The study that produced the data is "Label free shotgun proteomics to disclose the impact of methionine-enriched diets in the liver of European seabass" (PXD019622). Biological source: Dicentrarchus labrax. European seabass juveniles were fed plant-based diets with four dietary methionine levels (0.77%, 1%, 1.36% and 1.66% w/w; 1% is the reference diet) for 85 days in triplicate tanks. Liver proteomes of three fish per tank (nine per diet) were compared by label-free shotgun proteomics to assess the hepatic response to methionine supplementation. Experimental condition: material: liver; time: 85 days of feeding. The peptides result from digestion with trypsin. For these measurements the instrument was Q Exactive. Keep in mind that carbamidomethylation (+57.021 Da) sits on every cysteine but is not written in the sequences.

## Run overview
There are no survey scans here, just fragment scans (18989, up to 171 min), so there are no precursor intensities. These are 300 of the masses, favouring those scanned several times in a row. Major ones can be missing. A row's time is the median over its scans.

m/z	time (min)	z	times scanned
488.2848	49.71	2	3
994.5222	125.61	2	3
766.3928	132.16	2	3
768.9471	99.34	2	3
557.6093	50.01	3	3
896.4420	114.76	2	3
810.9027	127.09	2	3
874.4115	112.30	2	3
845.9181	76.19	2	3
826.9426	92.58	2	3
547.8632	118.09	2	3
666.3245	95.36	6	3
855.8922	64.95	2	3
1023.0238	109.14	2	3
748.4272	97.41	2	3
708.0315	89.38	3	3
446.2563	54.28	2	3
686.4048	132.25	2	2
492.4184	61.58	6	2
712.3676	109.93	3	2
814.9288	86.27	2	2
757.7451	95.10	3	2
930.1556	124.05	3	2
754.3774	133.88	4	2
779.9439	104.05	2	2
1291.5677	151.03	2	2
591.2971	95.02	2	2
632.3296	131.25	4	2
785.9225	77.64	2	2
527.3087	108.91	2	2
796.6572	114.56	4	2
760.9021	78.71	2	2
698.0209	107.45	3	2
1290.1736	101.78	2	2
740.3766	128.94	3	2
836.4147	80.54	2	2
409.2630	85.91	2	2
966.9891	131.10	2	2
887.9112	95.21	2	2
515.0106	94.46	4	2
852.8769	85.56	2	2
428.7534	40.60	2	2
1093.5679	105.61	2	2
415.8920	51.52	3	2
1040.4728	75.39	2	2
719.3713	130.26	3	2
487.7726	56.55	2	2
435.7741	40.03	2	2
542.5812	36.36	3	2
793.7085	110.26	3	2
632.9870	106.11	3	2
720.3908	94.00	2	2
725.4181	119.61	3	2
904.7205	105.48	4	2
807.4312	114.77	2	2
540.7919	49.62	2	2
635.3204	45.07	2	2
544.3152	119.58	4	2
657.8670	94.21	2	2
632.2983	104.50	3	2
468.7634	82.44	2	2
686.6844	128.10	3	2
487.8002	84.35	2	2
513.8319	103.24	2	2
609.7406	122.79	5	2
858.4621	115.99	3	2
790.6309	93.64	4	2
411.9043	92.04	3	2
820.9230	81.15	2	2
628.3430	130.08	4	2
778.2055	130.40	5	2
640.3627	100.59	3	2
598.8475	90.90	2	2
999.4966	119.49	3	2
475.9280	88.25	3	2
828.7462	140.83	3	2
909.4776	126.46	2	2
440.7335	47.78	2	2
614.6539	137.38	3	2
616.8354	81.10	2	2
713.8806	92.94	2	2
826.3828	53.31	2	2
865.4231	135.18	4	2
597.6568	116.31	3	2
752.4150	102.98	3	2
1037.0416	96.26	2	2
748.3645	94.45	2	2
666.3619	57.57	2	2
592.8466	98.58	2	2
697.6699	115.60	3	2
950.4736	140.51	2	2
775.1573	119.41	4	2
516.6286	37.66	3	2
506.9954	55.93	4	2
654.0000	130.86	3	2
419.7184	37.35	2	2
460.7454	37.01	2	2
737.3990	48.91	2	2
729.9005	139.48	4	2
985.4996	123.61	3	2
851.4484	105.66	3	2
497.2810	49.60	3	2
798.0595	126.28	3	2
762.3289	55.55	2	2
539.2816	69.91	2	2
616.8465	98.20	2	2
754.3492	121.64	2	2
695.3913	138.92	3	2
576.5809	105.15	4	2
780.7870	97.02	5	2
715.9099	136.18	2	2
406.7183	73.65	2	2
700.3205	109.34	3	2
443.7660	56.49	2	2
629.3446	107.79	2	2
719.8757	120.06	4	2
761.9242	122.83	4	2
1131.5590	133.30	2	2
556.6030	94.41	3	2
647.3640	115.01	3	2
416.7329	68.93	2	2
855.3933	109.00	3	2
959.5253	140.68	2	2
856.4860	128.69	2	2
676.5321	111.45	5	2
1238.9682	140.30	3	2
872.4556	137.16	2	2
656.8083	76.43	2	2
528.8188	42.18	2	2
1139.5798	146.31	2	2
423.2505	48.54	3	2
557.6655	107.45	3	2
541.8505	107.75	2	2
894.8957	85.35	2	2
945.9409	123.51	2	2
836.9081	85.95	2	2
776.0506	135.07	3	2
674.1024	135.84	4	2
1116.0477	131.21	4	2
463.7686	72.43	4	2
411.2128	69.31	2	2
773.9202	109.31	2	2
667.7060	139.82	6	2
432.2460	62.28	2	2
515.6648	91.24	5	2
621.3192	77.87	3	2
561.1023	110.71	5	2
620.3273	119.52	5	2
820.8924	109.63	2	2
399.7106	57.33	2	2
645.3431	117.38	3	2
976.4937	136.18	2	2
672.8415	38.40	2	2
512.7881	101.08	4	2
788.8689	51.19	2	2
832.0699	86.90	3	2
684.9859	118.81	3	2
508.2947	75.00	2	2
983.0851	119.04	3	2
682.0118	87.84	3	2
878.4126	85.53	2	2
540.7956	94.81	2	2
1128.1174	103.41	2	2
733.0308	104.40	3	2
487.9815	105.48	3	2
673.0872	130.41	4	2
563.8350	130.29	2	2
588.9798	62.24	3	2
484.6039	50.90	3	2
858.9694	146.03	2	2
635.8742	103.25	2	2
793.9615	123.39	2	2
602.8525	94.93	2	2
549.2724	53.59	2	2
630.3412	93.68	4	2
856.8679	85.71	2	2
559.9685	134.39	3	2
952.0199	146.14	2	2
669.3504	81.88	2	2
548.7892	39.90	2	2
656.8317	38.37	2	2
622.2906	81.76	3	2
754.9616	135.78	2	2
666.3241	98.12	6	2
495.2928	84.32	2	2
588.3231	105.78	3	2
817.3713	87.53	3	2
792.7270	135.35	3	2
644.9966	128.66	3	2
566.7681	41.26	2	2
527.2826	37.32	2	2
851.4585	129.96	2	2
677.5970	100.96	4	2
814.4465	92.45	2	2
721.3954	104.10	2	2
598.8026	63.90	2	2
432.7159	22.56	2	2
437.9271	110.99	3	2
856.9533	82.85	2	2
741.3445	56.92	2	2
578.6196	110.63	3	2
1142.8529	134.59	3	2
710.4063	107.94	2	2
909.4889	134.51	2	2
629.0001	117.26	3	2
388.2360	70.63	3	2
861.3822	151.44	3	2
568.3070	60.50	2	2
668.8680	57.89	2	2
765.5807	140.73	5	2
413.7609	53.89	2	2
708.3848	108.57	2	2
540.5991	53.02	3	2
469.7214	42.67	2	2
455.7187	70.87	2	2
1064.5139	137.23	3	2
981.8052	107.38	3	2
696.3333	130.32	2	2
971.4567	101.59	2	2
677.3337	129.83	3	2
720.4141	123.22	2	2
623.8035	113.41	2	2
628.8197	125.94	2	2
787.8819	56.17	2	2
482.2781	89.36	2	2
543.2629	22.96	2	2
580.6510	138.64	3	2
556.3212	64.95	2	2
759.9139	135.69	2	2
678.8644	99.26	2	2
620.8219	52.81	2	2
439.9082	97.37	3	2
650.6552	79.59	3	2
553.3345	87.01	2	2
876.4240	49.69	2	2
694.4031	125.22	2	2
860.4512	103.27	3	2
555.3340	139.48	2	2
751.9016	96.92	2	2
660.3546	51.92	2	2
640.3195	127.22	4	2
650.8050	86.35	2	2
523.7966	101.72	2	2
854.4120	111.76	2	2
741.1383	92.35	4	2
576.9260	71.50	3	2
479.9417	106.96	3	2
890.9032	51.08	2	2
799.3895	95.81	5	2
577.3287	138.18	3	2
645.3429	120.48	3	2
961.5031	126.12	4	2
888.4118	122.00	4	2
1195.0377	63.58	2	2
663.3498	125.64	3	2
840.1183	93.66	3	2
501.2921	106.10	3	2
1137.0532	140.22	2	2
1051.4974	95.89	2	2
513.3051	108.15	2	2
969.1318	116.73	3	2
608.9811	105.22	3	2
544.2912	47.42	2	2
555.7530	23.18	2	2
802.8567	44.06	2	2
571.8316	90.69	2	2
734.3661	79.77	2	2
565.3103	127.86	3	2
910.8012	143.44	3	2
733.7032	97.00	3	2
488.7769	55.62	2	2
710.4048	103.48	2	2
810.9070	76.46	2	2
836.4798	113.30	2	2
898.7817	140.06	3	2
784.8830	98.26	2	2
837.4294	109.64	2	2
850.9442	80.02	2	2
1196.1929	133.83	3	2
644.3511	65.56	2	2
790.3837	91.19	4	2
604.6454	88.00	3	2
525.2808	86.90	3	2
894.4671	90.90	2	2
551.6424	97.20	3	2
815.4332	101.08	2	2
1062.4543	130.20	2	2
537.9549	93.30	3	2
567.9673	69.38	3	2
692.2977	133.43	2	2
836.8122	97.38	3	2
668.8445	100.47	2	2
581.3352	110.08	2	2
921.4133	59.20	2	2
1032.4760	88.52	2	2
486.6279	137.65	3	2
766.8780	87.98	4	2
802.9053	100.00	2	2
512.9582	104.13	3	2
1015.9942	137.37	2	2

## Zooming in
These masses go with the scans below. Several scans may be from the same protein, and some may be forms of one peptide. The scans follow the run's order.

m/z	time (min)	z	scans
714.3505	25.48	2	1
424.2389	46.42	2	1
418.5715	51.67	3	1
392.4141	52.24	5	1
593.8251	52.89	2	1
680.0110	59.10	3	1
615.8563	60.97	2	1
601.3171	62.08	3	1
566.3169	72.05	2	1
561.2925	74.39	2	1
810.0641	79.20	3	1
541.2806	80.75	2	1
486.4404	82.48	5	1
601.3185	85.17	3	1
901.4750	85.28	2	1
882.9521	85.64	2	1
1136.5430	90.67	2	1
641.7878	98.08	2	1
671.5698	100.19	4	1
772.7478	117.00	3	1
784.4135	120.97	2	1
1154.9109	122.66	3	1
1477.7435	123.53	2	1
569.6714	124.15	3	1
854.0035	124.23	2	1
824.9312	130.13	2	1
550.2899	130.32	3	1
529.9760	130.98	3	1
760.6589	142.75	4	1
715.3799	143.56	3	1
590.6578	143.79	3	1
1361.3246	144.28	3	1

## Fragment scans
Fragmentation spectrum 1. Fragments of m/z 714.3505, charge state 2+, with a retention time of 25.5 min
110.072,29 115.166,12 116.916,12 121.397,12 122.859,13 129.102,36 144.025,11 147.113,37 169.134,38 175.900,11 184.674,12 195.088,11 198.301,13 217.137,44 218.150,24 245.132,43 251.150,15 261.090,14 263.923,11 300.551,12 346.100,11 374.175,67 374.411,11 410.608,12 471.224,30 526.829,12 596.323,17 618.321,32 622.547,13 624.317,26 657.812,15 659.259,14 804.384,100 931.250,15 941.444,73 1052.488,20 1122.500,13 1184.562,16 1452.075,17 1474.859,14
Shortlist:
- LMELHGEGGAGSAAK (prob. 99%)
Protein: Small ribosomal subunit protein eS1 (RPS3A, A0A8C4I3I6)
Peak assignments:
imm. H	110.07
y1-H2O	129.10
y1	147.11
HG internal	195.09
a2	217.14
y2	218.15
b2	245.13
LH internal	251.15
ME internal	261.09
b3	374.18
y11^2	471.22
a5	596.32
y8	618.32
b5	624.32
y14^2	657.81
y10	804.38
y11	941.44
b11	1052.49

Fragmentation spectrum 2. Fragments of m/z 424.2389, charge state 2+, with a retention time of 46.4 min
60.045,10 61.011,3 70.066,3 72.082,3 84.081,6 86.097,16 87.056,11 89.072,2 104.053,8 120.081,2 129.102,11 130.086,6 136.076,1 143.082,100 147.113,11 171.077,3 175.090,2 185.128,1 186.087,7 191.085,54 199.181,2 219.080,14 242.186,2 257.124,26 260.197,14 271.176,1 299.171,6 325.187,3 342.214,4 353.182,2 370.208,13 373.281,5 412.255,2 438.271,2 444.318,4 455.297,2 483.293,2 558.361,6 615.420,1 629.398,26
Shortlist:
- SMANALLK (prob. 99%)
Protein: glycine hydroxymethyltransferase (LOC127377667, A0A8C4H6A7)
Peak assignments:
a1	60.05
imm. K-NH3	84.08
imm. L/I	86.10
imm. N	87.06
imm. M	104.05
y1-H2O	129.10
y1-NH3	130.09
y1	147.11
AL internal	185.13
AN internal	186.09
a2	191.09
b2	219.08
y2-H2O	242.19
ANA internal	257.12
y2	260.20
NAL internal	299.17
ANAL internal	370.21
y3	373.28
NALL internal	412.26
y4	444.32
y5	558.36
y6	629.40

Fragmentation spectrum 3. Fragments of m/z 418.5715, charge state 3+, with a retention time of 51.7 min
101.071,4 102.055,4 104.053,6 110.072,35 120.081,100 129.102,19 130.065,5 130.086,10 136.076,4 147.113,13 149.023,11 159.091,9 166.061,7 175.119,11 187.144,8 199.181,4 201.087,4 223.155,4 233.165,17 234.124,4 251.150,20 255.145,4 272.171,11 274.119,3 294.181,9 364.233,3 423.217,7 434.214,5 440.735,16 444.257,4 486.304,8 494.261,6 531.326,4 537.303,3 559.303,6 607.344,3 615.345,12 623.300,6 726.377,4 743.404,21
Shortlist:
- FLLHQETLPR (prob. 99%)
Protein: Nuclear pore complex protein Nup133 (nup133, A0A8C4HK39)
Peak assignments:
imm. Q	101.07
imm. E	102.06
imm. H	110.07
imm. F	120.08
y1	175.12
LH-CO internal	223.16
a2	233.17
LH internal	251.15
y2-NH3	255.15
y2	272.17
LLH internal	364.23
y7^2	440.74
y4	486.30
y5	615.35
y6-NH3	726.38
y6	743.40

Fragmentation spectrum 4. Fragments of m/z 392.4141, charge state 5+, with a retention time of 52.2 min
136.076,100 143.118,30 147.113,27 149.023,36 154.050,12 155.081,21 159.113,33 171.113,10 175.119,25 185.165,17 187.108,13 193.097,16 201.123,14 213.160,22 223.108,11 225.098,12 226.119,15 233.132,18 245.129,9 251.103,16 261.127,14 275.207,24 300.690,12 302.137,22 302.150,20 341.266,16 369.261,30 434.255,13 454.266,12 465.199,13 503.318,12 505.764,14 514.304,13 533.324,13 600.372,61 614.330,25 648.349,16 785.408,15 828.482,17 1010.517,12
Shortlist:
- VIFPGLPSHPQHDVMKR (prob. 99%)
Protein: Cystathionine gamma-lyase (cth, A0A8P4GIV2)
Peak assignments:
y1	175.12
a2	185.17
b2	213.16
y3	434.26
y8^2	505.76
b5	514.30
y4	533.32
y5	648.35
y6	785.41
y8	1010.52

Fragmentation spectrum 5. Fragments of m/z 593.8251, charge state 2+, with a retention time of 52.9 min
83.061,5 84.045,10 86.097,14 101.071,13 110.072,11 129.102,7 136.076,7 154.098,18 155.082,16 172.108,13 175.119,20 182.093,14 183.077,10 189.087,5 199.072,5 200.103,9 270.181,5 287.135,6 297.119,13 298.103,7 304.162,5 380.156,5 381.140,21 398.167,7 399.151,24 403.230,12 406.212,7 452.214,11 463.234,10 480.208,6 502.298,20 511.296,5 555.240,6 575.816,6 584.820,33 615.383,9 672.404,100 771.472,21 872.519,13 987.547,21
Shortlist:
- QADTVGLVVER (prob. 99%)
Protein: 3-hydroxyanthranilate 3,4-dioxygenase (HAAO, A0A8C4GEC1)
Peak assignments:
imm. E-H2O	84.05
imm. L/I	86.10
a1	101.07
a2	172.11
y1	175.12
b2-H2O	182.09
b2-NH3	183.08
b2	200.10
VGL internal	270.18
a3	287.14
b3-H2O	297.12
b3-NH3	298.10
y2	304.16
b4-H2O	398.17
b4-NH3	399.15
y3	403.23
y4	502.30
b6-NH3	555.24
parent-H2O^2	584.82
y5	615.38
y6	672.40
y7	771.47
y8	872.52
y9	987.55

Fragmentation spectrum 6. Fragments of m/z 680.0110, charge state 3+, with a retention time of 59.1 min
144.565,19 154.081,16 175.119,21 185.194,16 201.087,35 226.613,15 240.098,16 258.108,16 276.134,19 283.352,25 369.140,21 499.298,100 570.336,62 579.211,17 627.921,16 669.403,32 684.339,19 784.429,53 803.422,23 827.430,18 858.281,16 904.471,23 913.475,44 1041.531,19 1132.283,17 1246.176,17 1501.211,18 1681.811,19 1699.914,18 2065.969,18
Shortlist:
- VQEANAALAEQEDVAPVQR (prob. 90%)
Protein: LLGL scribble cell polarity complex component 1 (llgl1, A0A8C4DP10)
Peak assignments:
y1	175.12
EA internal	201.09
QE-H2O internal	240.10
QE internal	258.11
y4	499.30
y5	570.34
y6	669.40
y7	784.43
y8	913.48
y9	1041.53

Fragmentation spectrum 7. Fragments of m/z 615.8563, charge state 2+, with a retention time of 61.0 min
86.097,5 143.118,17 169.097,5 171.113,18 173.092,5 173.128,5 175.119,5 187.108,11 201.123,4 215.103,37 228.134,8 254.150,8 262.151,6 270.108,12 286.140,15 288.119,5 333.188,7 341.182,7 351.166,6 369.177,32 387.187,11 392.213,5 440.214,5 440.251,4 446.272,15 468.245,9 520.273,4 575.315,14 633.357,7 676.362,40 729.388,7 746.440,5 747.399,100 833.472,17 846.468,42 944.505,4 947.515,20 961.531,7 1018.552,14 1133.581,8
Shortlist:
- AVVQSLLQSSAK (prob. 99%)
Protein: 15-hydroxyprostaglandin dehydrogenase [NAD(+)] (hpgd, A0A8P4K058)
Peak assignments:
imm. L/I	86.10
a2	143.12
b2	171.11
y2-NH3	201.12
y4	392.21
b5-NH3	468.25
y5	520.27
y6	633.36
y7	746.44
y8	833.47
y9-NH3	944.51
y9	961.53
Probably co-isolated: VDATVATELASR/2 at m/z 616.83, with y1 175.12, b2 215.10, y2 262.15, b3 286.14, y3 333.19, b4 387.19, y4 446.27, y5 575.32, y6 676.36, y7 747.40, y8 846.47, y9 947.52, y10 1018.55, y11 1133.58

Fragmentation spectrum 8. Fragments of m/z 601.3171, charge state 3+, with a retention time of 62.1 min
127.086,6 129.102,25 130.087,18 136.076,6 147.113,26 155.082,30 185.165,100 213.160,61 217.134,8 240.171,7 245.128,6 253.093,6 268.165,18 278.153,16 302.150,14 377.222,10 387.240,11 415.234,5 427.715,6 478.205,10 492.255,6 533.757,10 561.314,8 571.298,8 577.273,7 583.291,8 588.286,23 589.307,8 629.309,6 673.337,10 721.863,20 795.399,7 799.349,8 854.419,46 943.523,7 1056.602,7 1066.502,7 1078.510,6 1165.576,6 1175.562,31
Relative to scan 4, this peptide measures about 156.10 Da lighter. Recurring here: scan 4's b2. Shifted by that mass, divided by the ion's charge: that scan's y3 to 278.15 (y2 here), y4 to 377.22 (y3 here), y6 to 629.31 (y5 here), y8 to 854.42 (y7 here), y8^2 to 427.72 (y7^2 here).
Shortlist:
- VIFPGLPSHPQHDVMK (prob. 99%)
Protein: Cystathionine gamma-lyase (cth, A0A8P4GIV2)
Peak assignments:
PG-CO internal	127.09
y1-H2O	129.10
y1-NH3	130.09
y1	147.11
PG internal	155.08
a2	185.17
b2	213.16
FP-CO internal	217.13
FP internal	245.13
HD internal	253.09
PGL internal	268.17
y2	278.15
FPG internal	302.15
y3	377.22
IFPG internal	415.23
y7^2	427.72
PQHD internal	478.21
PQHDV internal	577.27
y10^2	588.29
PGLPSH internal	589.31
y5	629.31
y12^2	673.34
y13^2	721.86
y14^2	795.40
y7	854.42
y9	1078.51
y10	1175.56

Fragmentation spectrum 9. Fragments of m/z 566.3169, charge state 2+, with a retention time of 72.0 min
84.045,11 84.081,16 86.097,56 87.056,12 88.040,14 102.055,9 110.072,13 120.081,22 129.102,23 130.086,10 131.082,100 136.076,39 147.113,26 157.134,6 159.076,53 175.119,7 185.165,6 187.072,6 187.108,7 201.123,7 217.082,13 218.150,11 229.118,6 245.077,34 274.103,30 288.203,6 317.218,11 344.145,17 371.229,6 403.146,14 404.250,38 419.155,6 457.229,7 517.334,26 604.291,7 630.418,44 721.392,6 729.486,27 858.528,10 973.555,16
Shortlist:
- SADEVLISGIK (prob. 99%)
Protein: Sorting nexin 5 (A0A8C4DFI5)
Peak assignments:
imm. E-H2O	84.05
imm. K-NH3	84.08
imm. L/I	86.10
imm. D	88.04
imm. E	102.06
y1-H2O	129.10
y1-NH3	130.09
a2	131.08
y1	147.11
b2	159.08
AD internal	187.07
IS internal	201.12
DE-CO internal	217.08
EV internal	229.12
DE internal	245.08
b3	274.10
y3	317.22
DEV internal	344.15
LISG internal	371.23
b4	403.15
y4	404.25
DEVL internal	457.23
y5	517.33
y6	630.42
y7	729.49
y8	858.53
y9	973.56

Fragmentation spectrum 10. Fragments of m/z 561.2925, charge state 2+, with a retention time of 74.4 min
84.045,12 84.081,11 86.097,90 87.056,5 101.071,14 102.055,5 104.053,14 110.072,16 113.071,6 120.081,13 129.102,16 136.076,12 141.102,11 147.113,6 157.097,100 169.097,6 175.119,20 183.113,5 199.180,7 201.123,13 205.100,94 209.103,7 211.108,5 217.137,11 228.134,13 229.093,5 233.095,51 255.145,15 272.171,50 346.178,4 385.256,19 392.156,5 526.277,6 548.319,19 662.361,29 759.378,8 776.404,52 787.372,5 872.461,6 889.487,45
Shortlist:
- TMLNNYLPR (prob. 99%)
Protein: 2-hydroxyacyl-CoA lyase 1 (hacl1, A0A8C4H9B8)
Peak assignments:
imm. L/I	86.10
imm. N	87.06
imm. M	104.05
imm. Y	136.08
y1	175.12
a2	205.10
LN internal	228.13
NN internal	229.09
b2	233.10
y2-NH3	255.15
y2	272.17
b3	346.18
y3	385.26
NNY internal	392.16
y4	548.32
y5	662.36
y6-NH3	759.38
y6	776.40
y7-NH3	872.46
y7	889.49

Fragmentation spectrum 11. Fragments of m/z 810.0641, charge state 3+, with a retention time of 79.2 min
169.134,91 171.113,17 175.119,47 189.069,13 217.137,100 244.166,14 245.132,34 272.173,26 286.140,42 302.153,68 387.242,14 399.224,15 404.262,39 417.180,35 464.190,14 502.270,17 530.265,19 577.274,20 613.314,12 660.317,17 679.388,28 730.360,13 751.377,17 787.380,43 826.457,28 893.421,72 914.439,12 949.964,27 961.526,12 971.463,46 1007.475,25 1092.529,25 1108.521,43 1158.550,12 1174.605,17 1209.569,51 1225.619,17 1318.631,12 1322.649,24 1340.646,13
Shortlist:
- IMGLDLPDGGHLTHGYMTDTKR (prob. 98%)
Protein: glycine hydroxymethyltransferase (LOC127377667, A0A8C4H6A7)
Peak assignments:
GL internal	171.11
y1	175.12
MG internal	189.07
a2	217.14
b2	245.13
GLD internal	286.14
b3	302.15
GLDL internal	399.22
y3	404.26
MGLD internal	417.18
PDGGH internal	464.19
a5	502.27
b5	530.27
PDGGHL internal	577.27
y12^2	730.36
y6	751.38
y14^2	787.38
y16^2	893.42
y7	914.44
y17^2	949.96
y8	971.46
y18^2	1007.48
y20^2	1092.53
y9	1108.52
y10	1209.57
y11	1322.65

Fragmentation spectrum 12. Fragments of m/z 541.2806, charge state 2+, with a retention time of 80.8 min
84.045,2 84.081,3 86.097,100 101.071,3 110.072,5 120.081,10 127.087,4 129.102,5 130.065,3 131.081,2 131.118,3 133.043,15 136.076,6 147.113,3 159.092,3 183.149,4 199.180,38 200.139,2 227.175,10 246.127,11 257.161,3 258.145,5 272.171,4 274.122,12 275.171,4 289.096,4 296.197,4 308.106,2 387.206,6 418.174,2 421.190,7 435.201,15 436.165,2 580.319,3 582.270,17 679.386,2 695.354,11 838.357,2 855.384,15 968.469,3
Shortlist:
- ILCLFCQK (prob. 99%)
Protein: Aldehyde dehydrogenase 16 family, member A1 (aldh16a1, A0A8C4HNL2)
Peak assignments:
imm. Q-NH3	84.05
imm. K-NH3	84.08
imm. L/I	86.10
imm. Q	101.07
imm. F	120.08
y1-H2O	129.10
imm. C(cam)	133.04
y1	147.11
a2	199.18
b2	227.18
LC-CO internal	246.13
y2-H2O	257.16
y2-NH3	258.15
LC internal	274.12
y2	275.17
CQ internal	289.10
FC internal	308.11
b3	387.21
y3-NH3	418.17
CLF internal	421.19
y3	435.20
FCQ internal	436.17
y4	582.27
y5	695.35
y6-NH3	838.36
y6	855.38
y7	968.47

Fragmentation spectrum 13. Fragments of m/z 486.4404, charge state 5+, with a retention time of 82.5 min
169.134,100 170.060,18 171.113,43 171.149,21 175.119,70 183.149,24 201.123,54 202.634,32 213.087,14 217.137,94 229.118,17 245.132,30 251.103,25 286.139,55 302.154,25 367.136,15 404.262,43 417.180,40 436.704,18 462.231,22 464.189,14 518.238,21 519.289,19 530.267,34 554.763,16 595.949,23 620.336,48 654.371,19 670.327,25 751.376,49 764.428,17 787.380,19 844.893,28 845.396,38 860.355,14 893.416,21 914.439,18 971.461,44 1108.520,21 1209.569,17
Same neutral mass as scan 11, at another charge, but 3 min later. The peaks in common include scan 11's y3, y6, y7, y8, y9, y10, y14^2 and y16^2.
Shortlist:
- IMGLDLPDGGHLTHGYMTDTKR (prob. 99%)
Protein: glycine hydroxymethyltransferase (LOC127377667, A0A8C4H6A7)
Peak assignments:
GL internal	171.11
y1	175.12
LD-CO internal	201.12
y3^2	202.63
PD internal	213.09
a2	217.14
LD internal	229.12
b2	245.13
GLD internal	286.14
b3	302.15
DGGH internal	367.14
y3	404.26
MGLD internal	417.18
PDGGH internal	464.19
y4	519.29
b5	530.27
y9^2	554.76
y16^3	595.95
y5	620.34
y6	751.38
y14^2	787.38
y15^2	844.89
y15^2 13C	845.40
y16^2	893.42
y7	914.44
y8	971.46
y9	1108.52
y10	1209.57

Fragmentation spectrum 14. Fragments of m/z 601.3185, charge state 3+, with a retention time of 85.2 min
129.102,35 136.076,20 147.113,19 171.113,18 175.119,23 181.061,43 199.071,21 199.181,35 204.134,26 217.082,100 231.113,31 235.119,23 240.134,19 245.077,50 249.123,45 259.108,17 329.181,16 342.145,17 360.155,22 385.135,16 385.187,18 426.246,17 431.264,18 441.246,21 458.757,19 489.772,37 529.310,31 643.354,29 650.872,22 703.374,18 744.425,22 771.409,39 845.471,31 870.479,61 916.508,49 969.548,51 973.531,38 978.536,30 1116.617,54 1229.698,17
Shortlist:
- DEGTVALFVVQNPERK (prob. 99%)
Protein: 3-hydroxyanthranilate 3,4-dioxygenase (HAAO, A0A8C4GEC1)
Peak assignments:
y1-H2O	129.10
y1	147.11
VA internal	171.11
a2	217.08
b2	245.08
GTVA internal	329.18
b4-H2O	385.14
VALF internal	431.26
VVQN internal	441.25
y4	529.31
y5	643.35
y11^2	650.87
y6	771.41
y7	870.48
y8	969.55
y9	1116.62
y10	1229.70

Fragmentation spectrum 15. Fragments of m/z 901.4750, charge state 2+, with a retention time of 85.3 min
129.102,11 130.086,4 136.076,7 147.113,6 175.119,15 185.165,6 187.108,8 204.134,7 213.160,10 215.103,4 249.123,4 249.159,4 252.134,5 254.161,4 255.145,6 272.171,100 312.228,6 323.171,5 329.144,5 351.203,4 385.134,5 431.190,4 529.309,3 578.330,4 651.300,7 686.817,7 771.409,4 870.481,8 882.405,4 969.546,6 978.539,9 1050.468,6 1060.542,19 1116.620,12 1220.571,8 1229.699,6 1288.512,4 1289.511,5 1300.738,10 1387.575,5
The same neutral mass as scan 14, in a different charge state and at about the same time. Recurring here: scan 14's y1, y4, y6, y7, y8, y9 and y10.
Shortlist:
- DEGTVALFVVQNPERK (prob. 99%)
Protein: 3-hydroxyanthranilate 3,4-dioxygenase (HAAO, A0A8C4GEC1)
Peak assignments:
y1-H2O	129.10
y1-NH3	130.09
y1	147.11
b4-H2O	385.13
y4	529.31
y6	771.41
y7	870.48
y8	969.55
y9	1116.62
y10	1229.70
y11	1300.74

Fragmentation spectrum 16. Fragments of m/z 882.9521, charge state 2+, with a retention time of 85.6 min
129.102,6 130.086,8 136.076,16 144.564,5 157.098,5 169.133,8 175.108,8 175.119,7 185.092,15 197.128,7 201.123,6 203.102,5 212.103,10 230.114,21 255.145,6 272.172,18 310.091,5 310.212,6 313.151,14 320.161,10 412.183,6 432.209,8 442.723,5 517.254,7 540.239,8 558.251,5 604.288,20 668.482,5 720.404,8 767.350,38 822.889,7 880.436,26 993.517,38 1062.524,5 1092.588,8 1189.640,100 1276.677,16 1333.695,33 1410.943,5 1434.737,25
Shortlist:
- TTQTGSPVLLYSGGMPR (prob. 99%)
Protein: LLGL scribble cell polarity complex component 1 (llgl1, A0A8C4DP10)
Peak assignments:
imm. Y	136.08
PV-CO internal	169.13
a2	175.11
y1	175.12
b2-H2O	185.09
PV internal	197.13
b2	203.10
TQ-H2O internal	212.10
TQ internal	230.11
y2-NH3	255.15
y2	272.17
PVL internal	310.21
b3-H2O	313.15
b4	432.21
y5	517.25
b6-H2O	558.25
y6	604.29
y7	767.35
y8	880.44
y9	993.52
y10	1092.59
y11	1189.64
y12	1276.68
y13	1333.70
y14	1434.74

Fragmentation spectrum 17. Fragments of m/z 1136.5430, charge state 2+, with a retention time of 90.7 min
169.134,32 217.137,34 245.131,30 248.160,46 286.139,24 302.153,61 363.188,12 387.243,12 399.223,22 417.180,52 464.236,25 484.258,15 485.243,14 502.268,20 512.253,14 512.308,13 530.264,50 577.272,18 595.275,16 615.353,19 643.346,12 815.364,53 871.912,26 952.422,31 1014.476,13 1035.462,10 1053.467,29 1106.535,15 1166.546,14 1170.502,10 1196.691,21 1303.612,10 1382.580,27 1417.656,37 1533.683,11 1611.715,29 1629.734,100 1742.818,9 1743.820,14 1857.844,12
Against scan 13, this peptide measures about 156.09 Da lighter. The peaks in common include that scan's b2, b3 and b5. Shifted by that mass: that scan's y3 to 248.16 (y2 here), y4 to 363.19 (y3 here), y5 to 464.24 (y4 here), y6 to 595.28 (y5 here), y8 to 815.36 (y7 here).
Shortlist:
- IMGLDLPDGGHLTHGYMTDTK (prob. 99%)
Protein: glycine hydroxymethyltransferase (LOC127377667, A0A8C4H6A7)
Peak assignments:
a2	217.14
b2	245.13
y2	248.16
GLD internal	286.14
b3	302.15
y3	363.19
GLDL internal	399.22
MGLD internal	417.18
y4	464.24
a5	502.27
b5-H2O	512.25
b5	530.26
PDGGHL internal	577.27
y5	595.28
a6	615.35
b6	643.35
y7	815.36
y16^2	871.91
y8	952.42
y19^2	1014.48
y9-H2O	1035.46
y9	1053.47
b11	1106.54
y10	1166.55
y11	1303.61
y13	1417.66
y15-H2O	1611.72
y15	1629.73
y16	1742.82
y16 13C	1743.82
y17	1857.84

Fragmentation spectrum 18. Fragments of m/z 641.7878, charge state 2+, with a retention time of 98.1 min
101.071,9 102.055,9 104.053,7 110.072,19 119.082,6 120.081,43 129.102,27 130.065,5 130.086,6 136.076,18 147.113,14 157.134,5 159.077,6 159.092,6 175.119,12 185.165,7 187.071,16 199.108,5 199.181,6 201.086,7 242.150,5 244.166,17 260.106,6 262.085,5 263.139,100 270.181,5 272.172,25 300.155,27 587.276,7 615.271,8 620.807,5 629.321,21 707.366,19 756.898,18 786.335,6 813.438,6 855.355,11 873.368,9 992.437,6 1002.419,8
Shortlist:
- VCFAHGGGSFPF (prob. 85%)
- something unlisted (prob. 15%)
Protein: 2-amino-3-carboxymuconate-6-semialdehyde decarboxylase (acmsd, A0A8C4F9M6)
Peak assignments:
imm. H	110.07
imm. F	120.08
b2	260.11
y2	263.14
a5	587.28
b5	615.27
b8	786.34
b9-H2O	855.36
b9	873.37
b10-H2O	1002.42

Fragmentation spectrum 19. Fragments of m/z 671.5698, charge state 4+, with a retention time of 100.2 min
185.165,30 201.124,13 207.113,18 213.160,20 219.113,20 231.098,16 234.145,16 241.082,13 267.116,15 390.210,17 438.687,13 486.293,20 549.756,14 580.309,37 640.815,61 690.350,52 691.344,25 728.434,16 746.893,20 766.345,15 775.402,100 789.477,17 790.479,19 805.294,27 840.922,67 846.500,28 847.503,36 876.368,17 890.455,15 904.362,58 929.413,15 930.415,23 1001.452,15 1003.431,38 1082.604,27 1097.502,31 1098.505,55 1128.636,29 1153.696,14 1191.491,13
Shortlist:
- YMNGHSDVVMGLVSLNRDDLYER (prob. 90%)
Protein: Cystathionine gamma-lyase (cth, A0A8P4GIV2)
Peak assignments:
LV-CO internal	185.17
LV internal	213.16
a2	267.12
y4	580.31
y10^2	640.82
y11^2	690.35
y12^2	746.89
y13^2	775.40
b7	805.29
y14^2	840.92
a8	876.37
y15^2	890.46
b8	904.36
b9	1003.43
b11	1191.49
Probably co-isolated: TVNNAVITVPAYFNDSQR/3 at m/z 670.34, with b2 201.12, y3 390.21, y6 766.35, y7 929.41, y9 1097.50

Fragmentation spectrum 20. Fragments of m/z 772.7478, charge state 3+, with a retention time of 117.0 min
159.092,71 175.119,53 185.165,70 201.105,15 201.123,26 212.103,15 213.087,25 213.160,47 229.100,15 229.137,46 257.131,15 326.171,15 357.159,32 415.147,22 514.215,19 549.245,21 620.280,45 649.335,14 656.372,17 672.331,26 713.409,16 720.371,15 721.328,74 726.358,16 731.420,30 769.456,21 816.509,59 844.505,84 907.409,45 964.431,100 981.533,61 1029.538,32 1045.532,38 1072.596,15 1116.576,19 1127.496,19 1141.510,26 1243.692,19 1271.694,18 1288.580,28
Shortlist:
- RFVGLGTLPMQAPDLAVVEM(+15.99)R (prob. 90%)
Protein: 2-amino-3-carboxymuconate-6-semialdehyde decarboxylase (acmsd, A0A8C4F9M6)
Peak assignments:
y1	175.12
PDL internal	326.17
PMQ internal	357.16
y5	649.34
y6-CH4SO	656.37
b7-H2O	713.41
y6	720.37
b7	731.42
y7-CH4SO	769.46
a8	816.51
b8	844.51
y9-CH4SO	981.53
y9	1045.53
b10	1072.60
y10	1116.58
a12	1243.69
b12	1271.69

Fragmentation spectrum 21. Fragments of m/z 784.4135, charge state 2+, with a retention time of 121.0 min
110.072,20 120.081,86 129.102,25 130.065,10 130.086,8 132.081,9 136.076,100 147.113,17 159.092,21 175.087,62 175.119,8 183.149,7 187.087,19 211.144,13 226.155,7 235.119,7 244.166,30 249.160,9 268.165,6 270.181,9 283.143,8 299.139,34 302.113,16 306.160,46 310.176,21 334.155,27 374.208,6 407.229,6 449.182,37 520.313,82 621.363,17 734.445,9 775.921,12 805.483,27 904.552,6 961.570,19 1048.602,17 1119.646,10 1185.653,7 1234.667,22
Shortlist:
- FWDASGVALTPLYK (prob. 99%)
Protein: LLGL scribble cell polarity complex component 1 (llgl1, A0A8C4DP10)
Peak assignments:
imm. F	120.08
y1-H2O	129.10
y1-NH3	130.09
imm. Y	136.08
y1	147.11
imm. W	159.09
PL-CO internal	183.15
PL internal	211.14
WD internal	302.11
a2	306.16
y2	310.18
b2	334.16
PLY internal	374.21
b3	449.18
y4	520.31
y5	621.36
y6	734.45
y7	805.48
y8	904.55
y9	961.57
y10	1048.60
y11	1119.65
y12	1234.67

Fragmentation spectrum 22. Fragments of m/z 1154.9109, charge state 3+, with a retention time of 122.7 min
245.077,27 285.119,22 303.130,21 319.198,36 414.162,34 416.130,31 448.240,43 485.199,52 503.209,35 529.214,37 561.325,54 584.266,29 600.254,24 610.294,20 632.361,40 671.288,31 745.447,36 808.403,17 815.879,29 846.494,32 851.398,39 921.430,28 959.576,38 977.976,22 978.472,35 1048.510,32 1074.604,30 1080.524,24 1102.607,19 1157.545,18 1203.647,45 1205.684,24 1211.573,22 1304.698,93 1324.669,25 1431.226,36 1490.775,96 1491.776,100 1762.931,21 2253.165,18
Shortlist:
- SNTEAVTLGNHSPHGQAASIWTEDLTLALETAK (prob. 99%)
Protein: Aldehyde dehydrogenase 16 family, member A1 (aldh16a1, A0A8C4HNL2)
Peak assignments:
ED internal	245.08
b3-H2O	285.12
b3	303.13
y3	319.20
b4-H2O	414.16
y4	448.24
b5-H2O	485.20
b5	503.21
y5	561.33
b6-H2O	584.27
y6	632.36
y7	745.45
b16^2	815.88
y8	846.49
b17^2	851.40
b19-H2O^2	921.43
y9	959.58
b20-H2O^2	977.98
b20-NH3^2	978.47
y10	1074.60
y11	1203.65
b12	1211.57
y12	1304.70
y27^2	1431.23
y13	1490.78
y13 13C	1491.78

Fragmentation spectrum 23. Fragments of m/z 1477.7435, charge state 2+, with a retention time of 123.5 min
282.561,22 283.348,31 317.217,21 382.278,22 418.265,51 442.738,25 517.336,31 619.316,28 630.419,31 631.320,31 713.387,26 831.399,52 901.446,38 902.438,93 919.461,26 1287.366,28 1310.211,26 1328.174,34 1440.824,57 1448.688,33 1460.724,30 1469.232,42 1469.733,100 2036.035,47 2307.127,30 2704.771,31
Shortlist:
- QTAPIHAEAPEFTDMSVEQEILVTGIK (prob. 60%)
- something unlisted (prob. 40%)
Protein: ATP synthase subunit beta (LOC127378844, A0A8C4HFH1), if the peptide is right
Peak assignments:
y3	317.22
y4	418.27
y5	517.34
PIHAEA internal	619.32
y6	630.42
b6-NH3	631.32
b8-NH3	831.40
b9-H2O	901.45
b9-NH3	902.44
b9	919.46
parent-NH3^2	1469.23
parent-NH3^2 13C	1469.73
y18	2036.04
y21	2307.13

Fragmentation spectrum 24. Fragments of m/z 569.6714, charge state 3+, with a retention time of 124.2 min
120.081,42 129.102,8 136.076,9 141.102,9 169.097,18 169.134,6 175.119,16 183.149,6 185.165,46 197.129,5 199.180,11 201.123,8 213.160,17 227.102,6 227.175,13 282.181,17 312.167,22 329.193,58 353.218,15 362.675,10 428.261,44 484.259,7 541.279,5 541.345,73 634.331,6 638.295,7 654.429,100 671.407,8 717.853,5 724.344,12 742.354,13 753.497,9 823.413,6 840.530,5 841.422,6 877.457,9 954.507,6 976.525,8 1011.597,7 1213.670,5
Shortlist:
- VLPALAMGNSVIIVPGR (prob. 99%)
Protein: Aldehyde dehydrogenase 16 family, member A1 (aldh16a1, A0A8C4HNL2)
Peak assignments:
PA-CO internal	141.10
PA internal	169.10
VP-CO internal	169.13
y1	175.12
a2	185.17
VP internal	197.13
II-CO internal	199.18
b2	213.16
II internal	227.18
LPA internal	282.18
y3-NH3	312.17
y3	329.19
PALA internal	353.22
y4	428.26
PALAM internal	484.26
PALAMG internal	541.28
y5	541.35
y6	654.43
y7	753.50
y8	840.53
b10	954.51
y10	1011.60
y12	1213.67

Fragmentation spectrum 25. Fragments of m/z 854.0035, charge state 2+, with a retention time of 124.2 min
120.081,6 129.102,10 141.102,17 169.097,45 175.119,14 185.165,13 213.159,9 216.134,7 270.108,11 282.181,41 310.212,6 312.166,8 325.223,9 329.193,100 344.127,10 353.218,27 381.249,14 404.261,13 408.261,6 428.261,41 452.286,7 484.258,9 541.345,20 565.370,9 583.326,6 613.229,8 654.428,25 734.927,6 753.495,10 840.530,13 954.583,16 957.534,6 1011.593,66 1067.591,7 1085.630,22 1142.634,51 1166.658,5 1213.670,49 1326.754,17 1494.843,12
Same neutral mass as scan 24, in a different charge state and at about the same time. The peaks in common include that scan's y3, y4, y5, y6, y7, y8, y10 and y12.
Shortlist:
- VLPALAMGNSVIIVPGR (prob. 99%)
Protein: Aldehyde dehydrogenase 16 family, member A1 (aldh16a1, A0A8C4HNL2)
Peak assignments:
PA-CO internal	141.10
PA internal	169.10
y1	175.12
a2	185.17
b2	213.16
LPA internal	282.18
b3	310.21
y3-NH3	312.17
y3	329.19
PALA internal	353.22
b4	381.25
y4	428.26
PALAM internal	484.26
y5	541.35
b6	565.37
y6	654.43
y7	753.50
y8	840.53
y10	1011.59
y11	1142.63
b12	1166.66
y12	1213.67
y13	1326.75
y15	1494.84

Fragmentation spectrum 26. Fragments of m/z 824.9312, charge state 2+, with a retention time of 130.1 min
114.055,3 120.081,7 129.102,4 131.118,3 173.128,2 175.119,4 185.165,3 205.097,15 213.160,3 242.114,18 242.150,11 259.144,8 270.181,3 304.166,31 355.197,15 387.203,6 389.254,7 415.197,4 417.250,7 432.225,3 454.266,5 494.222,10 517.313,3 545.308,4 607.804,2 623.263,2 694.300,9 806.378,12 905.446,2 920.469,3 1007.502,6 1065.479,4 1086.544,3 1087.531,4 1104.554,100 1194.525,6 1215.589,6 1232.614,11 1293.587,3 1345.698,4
Shortlist:
- FGVLQPSLIAEGMMR (prob. 99%)
Protein: 15-hydroxyprostaglandin dehydrogenase [NAD(+)] (hpgd, A0A8P4K058)
Peak assignments:
imm. F	120.08
y1	175.12
VL-CO internal	185.17
b2	205.10
VL internal	213.16
LQ internal	242.15
GVL internal	270.18
b3	304.17
a4	389.25
b4	417.25
y4	494.22
a5	517.31
b5	545.31
y11-H2O^2	607.80
y5	623.26
y6	694.30
y8	920.47
y9	1007.50
y10-H2O	1086.54
y10-NH3	1087.53
y10	1104.55
y11-NH3	1215.59
y11	1232.61
y12	1345.70

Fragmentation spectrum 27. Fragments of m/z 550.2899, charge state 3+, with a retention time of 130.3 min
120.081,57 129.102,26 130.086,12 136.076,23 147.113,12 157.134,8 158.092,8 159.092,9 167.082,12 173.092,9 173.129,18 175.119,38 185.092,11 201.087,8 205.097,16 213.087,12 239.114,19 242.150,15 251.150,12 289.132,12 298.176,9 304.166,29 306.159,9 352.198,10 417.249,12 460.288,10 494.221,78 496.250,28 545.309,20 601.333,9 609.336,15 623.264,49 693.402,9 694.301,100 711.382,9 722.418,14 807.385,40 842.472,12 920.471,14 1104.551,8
Same neutral mass as scan 26, at another charge and at about the same time. The peaks in common include that scan's b4, b5, y1, y4, y5, y6, y8 and y10.
Shortlist:
- FGVLQPSLIAEGMMR (prob. 99%)
Protein: 15-hydroxyprostaglandin dehydrogenase [NAD(+)] (hpgd, A0A8P4K058)
Peak assignments:
imm. F	120.08
y1-NH3	158.09
PS-H2O internal	167.08
AE-CO internal	173.09
y1	175.12
PS internal	185.09
AE internal	201.09
b2	205.10
LQ internal	242.15
y2-NH3	289.13
PSL internal	298.18
b3	304.17
y2	306.16
b4	417.25
y4	494.22
b5	545.31
y5	623.26
y6	694.30
b7-H2O	711.38
y7	807.39
b8	842.47
y8	920.47
y10	1104.55

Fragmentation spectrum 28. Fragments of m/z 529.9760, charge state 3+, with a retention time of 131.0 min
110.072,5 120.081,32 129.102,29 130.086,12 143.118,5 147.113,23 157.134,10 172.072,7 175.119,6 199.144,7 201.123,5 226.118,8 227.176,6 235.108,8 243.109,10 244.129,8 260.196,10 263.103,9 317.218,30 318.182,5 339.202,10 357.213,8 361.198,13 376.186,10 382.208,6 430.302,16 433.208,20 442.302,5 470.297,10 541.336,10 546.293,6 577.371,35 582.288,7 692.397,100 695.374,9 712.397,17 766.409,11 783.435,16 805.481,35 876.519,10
Shortlist:
- DKLLAGNALDFLGLK (prob. 99%)
Protein: 2-amino-3-carboxymuconate-6-semialdehyde decarboxylase (acmsd, A0A8C4F9M6)
Peak assignments:
imm. F	120.08
y1-H2O	129.10
y1-NH3	130.09
y1	147.11
GN internal	172.07
b2-H2O	226.12
LL internal	227.18
DF-CO internal	235.11
AGN internal	243.11
b2	244.13
y2	260.20
DF internal	263.10
y3	317.22
FLG internal	318.18
b3-H2O	339.20
b3	357.21
LDF internal	376.19
y4	430.30
DFLG internal	433.21
a4	442.30
b4	470.30
b5	541.34
y5	577.37
y6	692.40
b7-NH3	695.37
b7	712.40
b8-NH3	766.41
b8	783.44
y7	805.48
y8	876.52

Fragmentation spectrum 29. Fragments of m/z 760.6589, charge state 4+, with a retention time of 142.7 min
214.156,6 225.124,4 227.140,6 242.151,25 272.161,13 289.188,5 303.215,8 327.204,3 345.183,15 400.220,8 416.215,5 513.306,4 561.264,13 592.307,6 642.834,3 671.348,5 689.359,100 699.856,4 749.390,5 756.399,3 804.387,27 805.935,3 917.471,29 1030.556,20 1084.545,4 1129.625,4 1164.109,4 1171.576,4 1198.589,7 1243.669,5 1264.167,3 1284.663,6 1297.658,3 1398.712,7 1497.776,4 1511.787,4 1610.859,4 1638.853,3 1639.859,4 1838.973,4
Shortlist:
- SALQLSLSDWERPSLLNVLIDPSSDRK (prob. 90%)
Protein: 2-hydroxyacyl-CoA lyase 1 (hacl1, A0A8C4H9B8)
Peak assignments:
LQ-CO internal	214.16
LQ internal	242.15
b3	272.16
y2	303.22
LNV internal	327.20
y6^2	345.18
b4	400.22
b5	513.31
y5	592.31
y6-H2O	671.35
y6	689.36
parent-NH3^4	756.40
y7	804.39
y8	917.47
y9	1030.56
y10	1129.63
y20^2	1164.11
y11	1243.67
y22^2	1264.17

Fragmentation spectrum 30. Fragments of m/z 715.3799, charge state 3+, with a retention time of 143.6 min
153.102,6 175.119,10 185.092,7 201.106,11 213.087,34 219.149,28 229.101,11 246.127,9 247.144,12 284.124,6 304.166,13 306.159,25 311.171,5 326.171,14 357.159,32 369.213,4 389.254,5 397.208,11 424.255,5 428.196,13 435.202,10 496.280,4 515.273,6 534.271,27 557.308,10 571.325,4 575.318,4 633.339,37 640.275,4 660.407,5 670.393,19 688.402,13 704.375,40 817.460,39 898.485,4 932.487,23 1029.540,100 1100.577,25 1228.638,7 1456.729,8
Shortlist:
- FVGLGTLPMQAPDLAVVEMR (prob. 99%)
Protein: 2-amino-3-carboxymuconate-6-semialdehyde decarboxylase (acmsd, A0A8C4F9M6)
Peak assignments:
y1	175.12
PD-CO internal	185.09
PM-CO internal	201.11
PD internal	213.09
a2	219.15
PM internal	229.10
b2	247.14
APD internal	284.12
b3	304.17
y2	306.16
PDL internal	326.17
PMQ internal	357.16
GTLP internal	369.21
APDL internal	397.21
PMQA internal	428.20
y3	435.20
PDLAV internal	496.28
y9^2	515.27
y4	534.27
b6-H2O	557.31
b6	575.32
y5	633.34
PMQAPD internal	640.28
a7	660.41
b7-H2O	670.39
b7	688.40
y6	704.38
y7	817.46
b9-H2O	898.49
y8	932.49
y9	1029.54
y10	1100.58
y11	1228.64
y13	1456.73

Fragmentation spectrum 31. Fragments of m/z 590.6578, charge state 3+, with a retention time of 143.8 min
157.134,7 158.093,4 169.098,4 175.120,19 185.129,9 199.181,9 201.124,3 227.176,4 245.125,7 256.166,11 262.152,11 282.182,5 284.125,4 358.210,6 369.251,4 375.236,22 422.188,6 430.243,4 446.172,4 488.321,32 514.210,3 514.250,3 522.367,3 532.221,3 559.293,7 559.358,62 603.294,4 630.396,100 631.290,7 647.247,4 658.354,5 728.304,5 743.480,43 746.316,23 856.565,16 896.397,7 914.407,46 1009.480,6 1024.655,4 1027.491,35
Shortlist:
- VGGSCGIDPALIAAIISR (prob. 99%)
Protein: Lysozyme g (A0A8C4GYC0)
Peak assignments:
AL-CO internal	157.13
y1-NH3	158.09
PA internal	169.10
y1	175.12
AL internal	185.13
LI-CO internal	199.18
IS internal	201.12
LI internal	227.18
y2-NH3	245.13
IAA internal	256.17
y2	262.15
PAL internal	282.18
DPA internal	284.13
y3-NH3	358.21
ALIA internal	369.25
y3	375.24
CGID internal	446.17
y4	488.32
y5	559.36
a7	603.29
y6	630.40
b7	631.29
b8-H2O	728.30
y7	743.48
b8	746.32
y8	856.57
b10-H2O	896.40
b10	914.41
b11-H2O	1009.48
y10	1024.66
b11	1027.49

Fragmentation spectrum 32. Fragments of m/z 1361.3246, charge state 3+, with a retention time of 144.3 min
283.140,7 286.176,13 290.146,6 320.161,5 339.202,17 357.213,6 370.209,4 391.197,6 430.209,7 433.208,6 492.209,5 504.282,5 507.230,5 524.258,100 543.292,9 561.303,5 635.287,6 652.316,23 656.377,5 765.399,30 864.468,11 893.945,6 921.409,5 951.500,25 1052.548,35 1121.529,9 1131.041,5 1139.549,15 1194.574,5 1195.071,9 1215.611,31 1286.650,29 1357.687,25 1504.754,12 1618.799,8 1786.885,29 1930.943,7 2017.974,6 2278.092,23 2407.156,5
Shortlist:
- ALTAFGLDSNMWGVNVQPYSGSPANFAAYTSVLQPHDR (prob. 99%)
Protein: glycine hydroxymethyltransferase (LOC127377667, A0A8C4H6A7)
Peak assignments:
PAN internal	283.14
b3	286.18
y2	290.15
TAF internal	320.16
b4-H2O	339.20
b4	357.21
GVNV internal	370.21
PANF internal	430.21
FGLD internal	433.21
PYSGS internal	492.21
b5	504.28
y4-NH3	507.23
y4	524.26
b6-H2O	543.29
b6	561.30
y5-NH3	635.29
y5	652.32
b7-H2O	656.38
y6	765.40
y7	864.47
y16^2	893.95
y8	951.50
y9	1052.55
b11	1121.53
y21-NH3^2	1131.04
y21^2	1139.55
y22-H2O^2	1194.57
y22-NH3^2	1195.07
y10	1215.61
y11	1286.65
y12	1357.69
y13	1504.75
y14	1618.80
y16	1786.89
y18	1930.94
y19	2017.97
y21	2278.09

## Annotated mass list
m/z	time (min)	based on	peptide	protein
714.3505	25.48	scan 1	LMELHGEGGAGSAAK	RPS3A
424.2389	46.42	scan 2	SMANALLK	glycine hydroxymethyltransferase (A0A8C4H6A7)
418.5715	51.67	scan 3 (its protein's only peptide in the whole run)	FLLHQETLPR	nup133 (rests on one peptide)
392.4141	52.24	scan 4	VIFPGLPSHPQHDVMKR	cth
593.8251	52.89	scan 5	QADTVGLVVER	HAAO
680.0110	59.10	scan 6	VQEANAALAEQEDVAPVQR	llgl1
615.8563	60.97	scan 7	AVVQSLLQSSAK	hpgd
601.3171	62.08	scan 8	VIFPGLPSHPQHDVMK	cth
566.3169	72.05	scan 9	SADEVLISGIK	Sorting nexin 5 (A0A8C4DFI5)
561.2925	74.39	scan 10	TMLNNYLPR	hacl1
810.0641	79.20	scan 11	IMGLDLPDGGHLTHGYMTDTKR	glycine hydroxymethyltransferase (A0A8C4H6A7)
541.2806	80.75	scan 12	ILCLFCQK	aldh16a1
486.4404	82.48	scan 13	IMGLDLPDGGHLTHGYMTDTKR	glycine hydroxymethyltransferase (A0A8C4H6A7)
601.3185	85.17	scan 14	DEGTVALFVVQNPERK	HAAO
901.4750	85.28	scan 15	DEGTVALFVVQNPERK	HAAO
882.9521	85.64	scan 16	TTQTGSPVLLYSGGMPR	llgl1
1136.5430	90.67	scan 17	IMGLDLPDGGHLTHGYMTDTK	glycine hydroxymethyltransferase (A0A8C4H6A7)
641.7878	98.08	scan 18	VCFAHGGGSFPF	acmsd
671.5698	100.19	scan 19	YMNGHSDVVMGLVSLNRDDLYER	cth
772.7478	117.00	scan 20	RFVGLGTLPMQAPDLAVVEM(+15.99)R	acmsd
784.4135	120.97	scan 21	FWDASGVALTPLYK	llgl1
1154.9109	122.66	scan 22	SNTEAVTLGNHSPHGQAASIWTEDLTLALETAK	aldh16a1
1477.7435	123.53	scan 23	QTAPIHAEAPEFTDMSVEQEILVTGIK (uncertain)	ATP synthase subunit beta (A0A8C4HFH1), if the peptide is right
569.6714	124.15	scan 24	VLPALAMGNSVIIVPGR	aldh16a1
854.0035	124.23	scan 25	VLPALAMGNSVIIVPGR	aldh16a1
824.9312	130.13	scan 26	FGVLQPSLIAEGMMR	hpgd
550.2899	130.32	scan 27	FGVLQPSLIAEGMMR	hpgd
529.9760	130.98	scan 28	DKLLAGNALDFLGLK	acmsd
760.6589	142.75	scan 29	SALQLSLSDWERPSLLNVLIDPSSDRK	hacl1
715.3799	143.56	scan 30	FVGLGTLPMQAPDLAVVEMR	acmsd
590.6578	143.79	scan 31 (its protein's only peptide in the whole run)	VGGSCGIDPALIAAIISR	Lysozyme g (A0A8C4GYC0) (rests on one peptide)
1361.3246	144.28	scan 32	ALTAFGLDSNMWGVNVQPYSGSPANFAAYTSVLQPHDR	glycine hydroxymethyltransferase (A0A8C4H6A7)

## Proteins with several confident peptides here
- Scans 2, 11, 13, 17 and 32: 4 peptides of glycine hydroxymethyltransferase (LOC127377667, A0A8C4H6A7). These scans cover residues 122-181 and 358-365 of its 502 residues.
- Scans 4, 8 and 19: 3 peptides of Cystathionine gamma-lyase (cth, A0A8P4GIV2). These scans cover residues 220-242 and 296-312 of its 409 residues.
- Scans 5, 14 and 15: 2 peptides of 3-hydroxyanthranilate 3,4-dioxygenase (HAAO, A0A8C4GEC1). These scans cover residues 99-109 and 270-285 of its 287 residues.
- Scans 6, 16 and 21: 3 peptides of LLGL scribble cell polarity complex component 1 (llgl1, A0A8C4DP10). These scans cover residues 304-320, 457-470 and 691-709 of its 1066 residues.
- Scans 7, 26 and 27: 2 peptides of 15-hydroxyprostaglandin dehydrogenase [NAD(+)] (hpgd, A0A8P4K058). These scans cover residues 20-31 and 217-231 of its 261 residues.
- Scans 10 and 29: 2 peptides of 2-hydroxyacyl-CoA lyase 1 (hacl1, A0A8C4H9B8). These scans cover residues 397-405 and 530-556 of its 568 residues.
- Scans 12, 22, 24 and 25: 3 peptides of Aldehyde dehydrogenase 16 family, member A1 (aldh16a1, A0A8C4HNL2). These scans cover residues 178-194, 398-430 and 756-763 of its 794 residues.
- Scans 18, 20, 28 and 30: 4 peptides of 2-amino-3-carboxymuconate-6-semialdehyde decarboxylase (acmsd, A0A8C4F9M6). These scans cover residues 110-130, 220-231 and 317-331 of its 336 residues.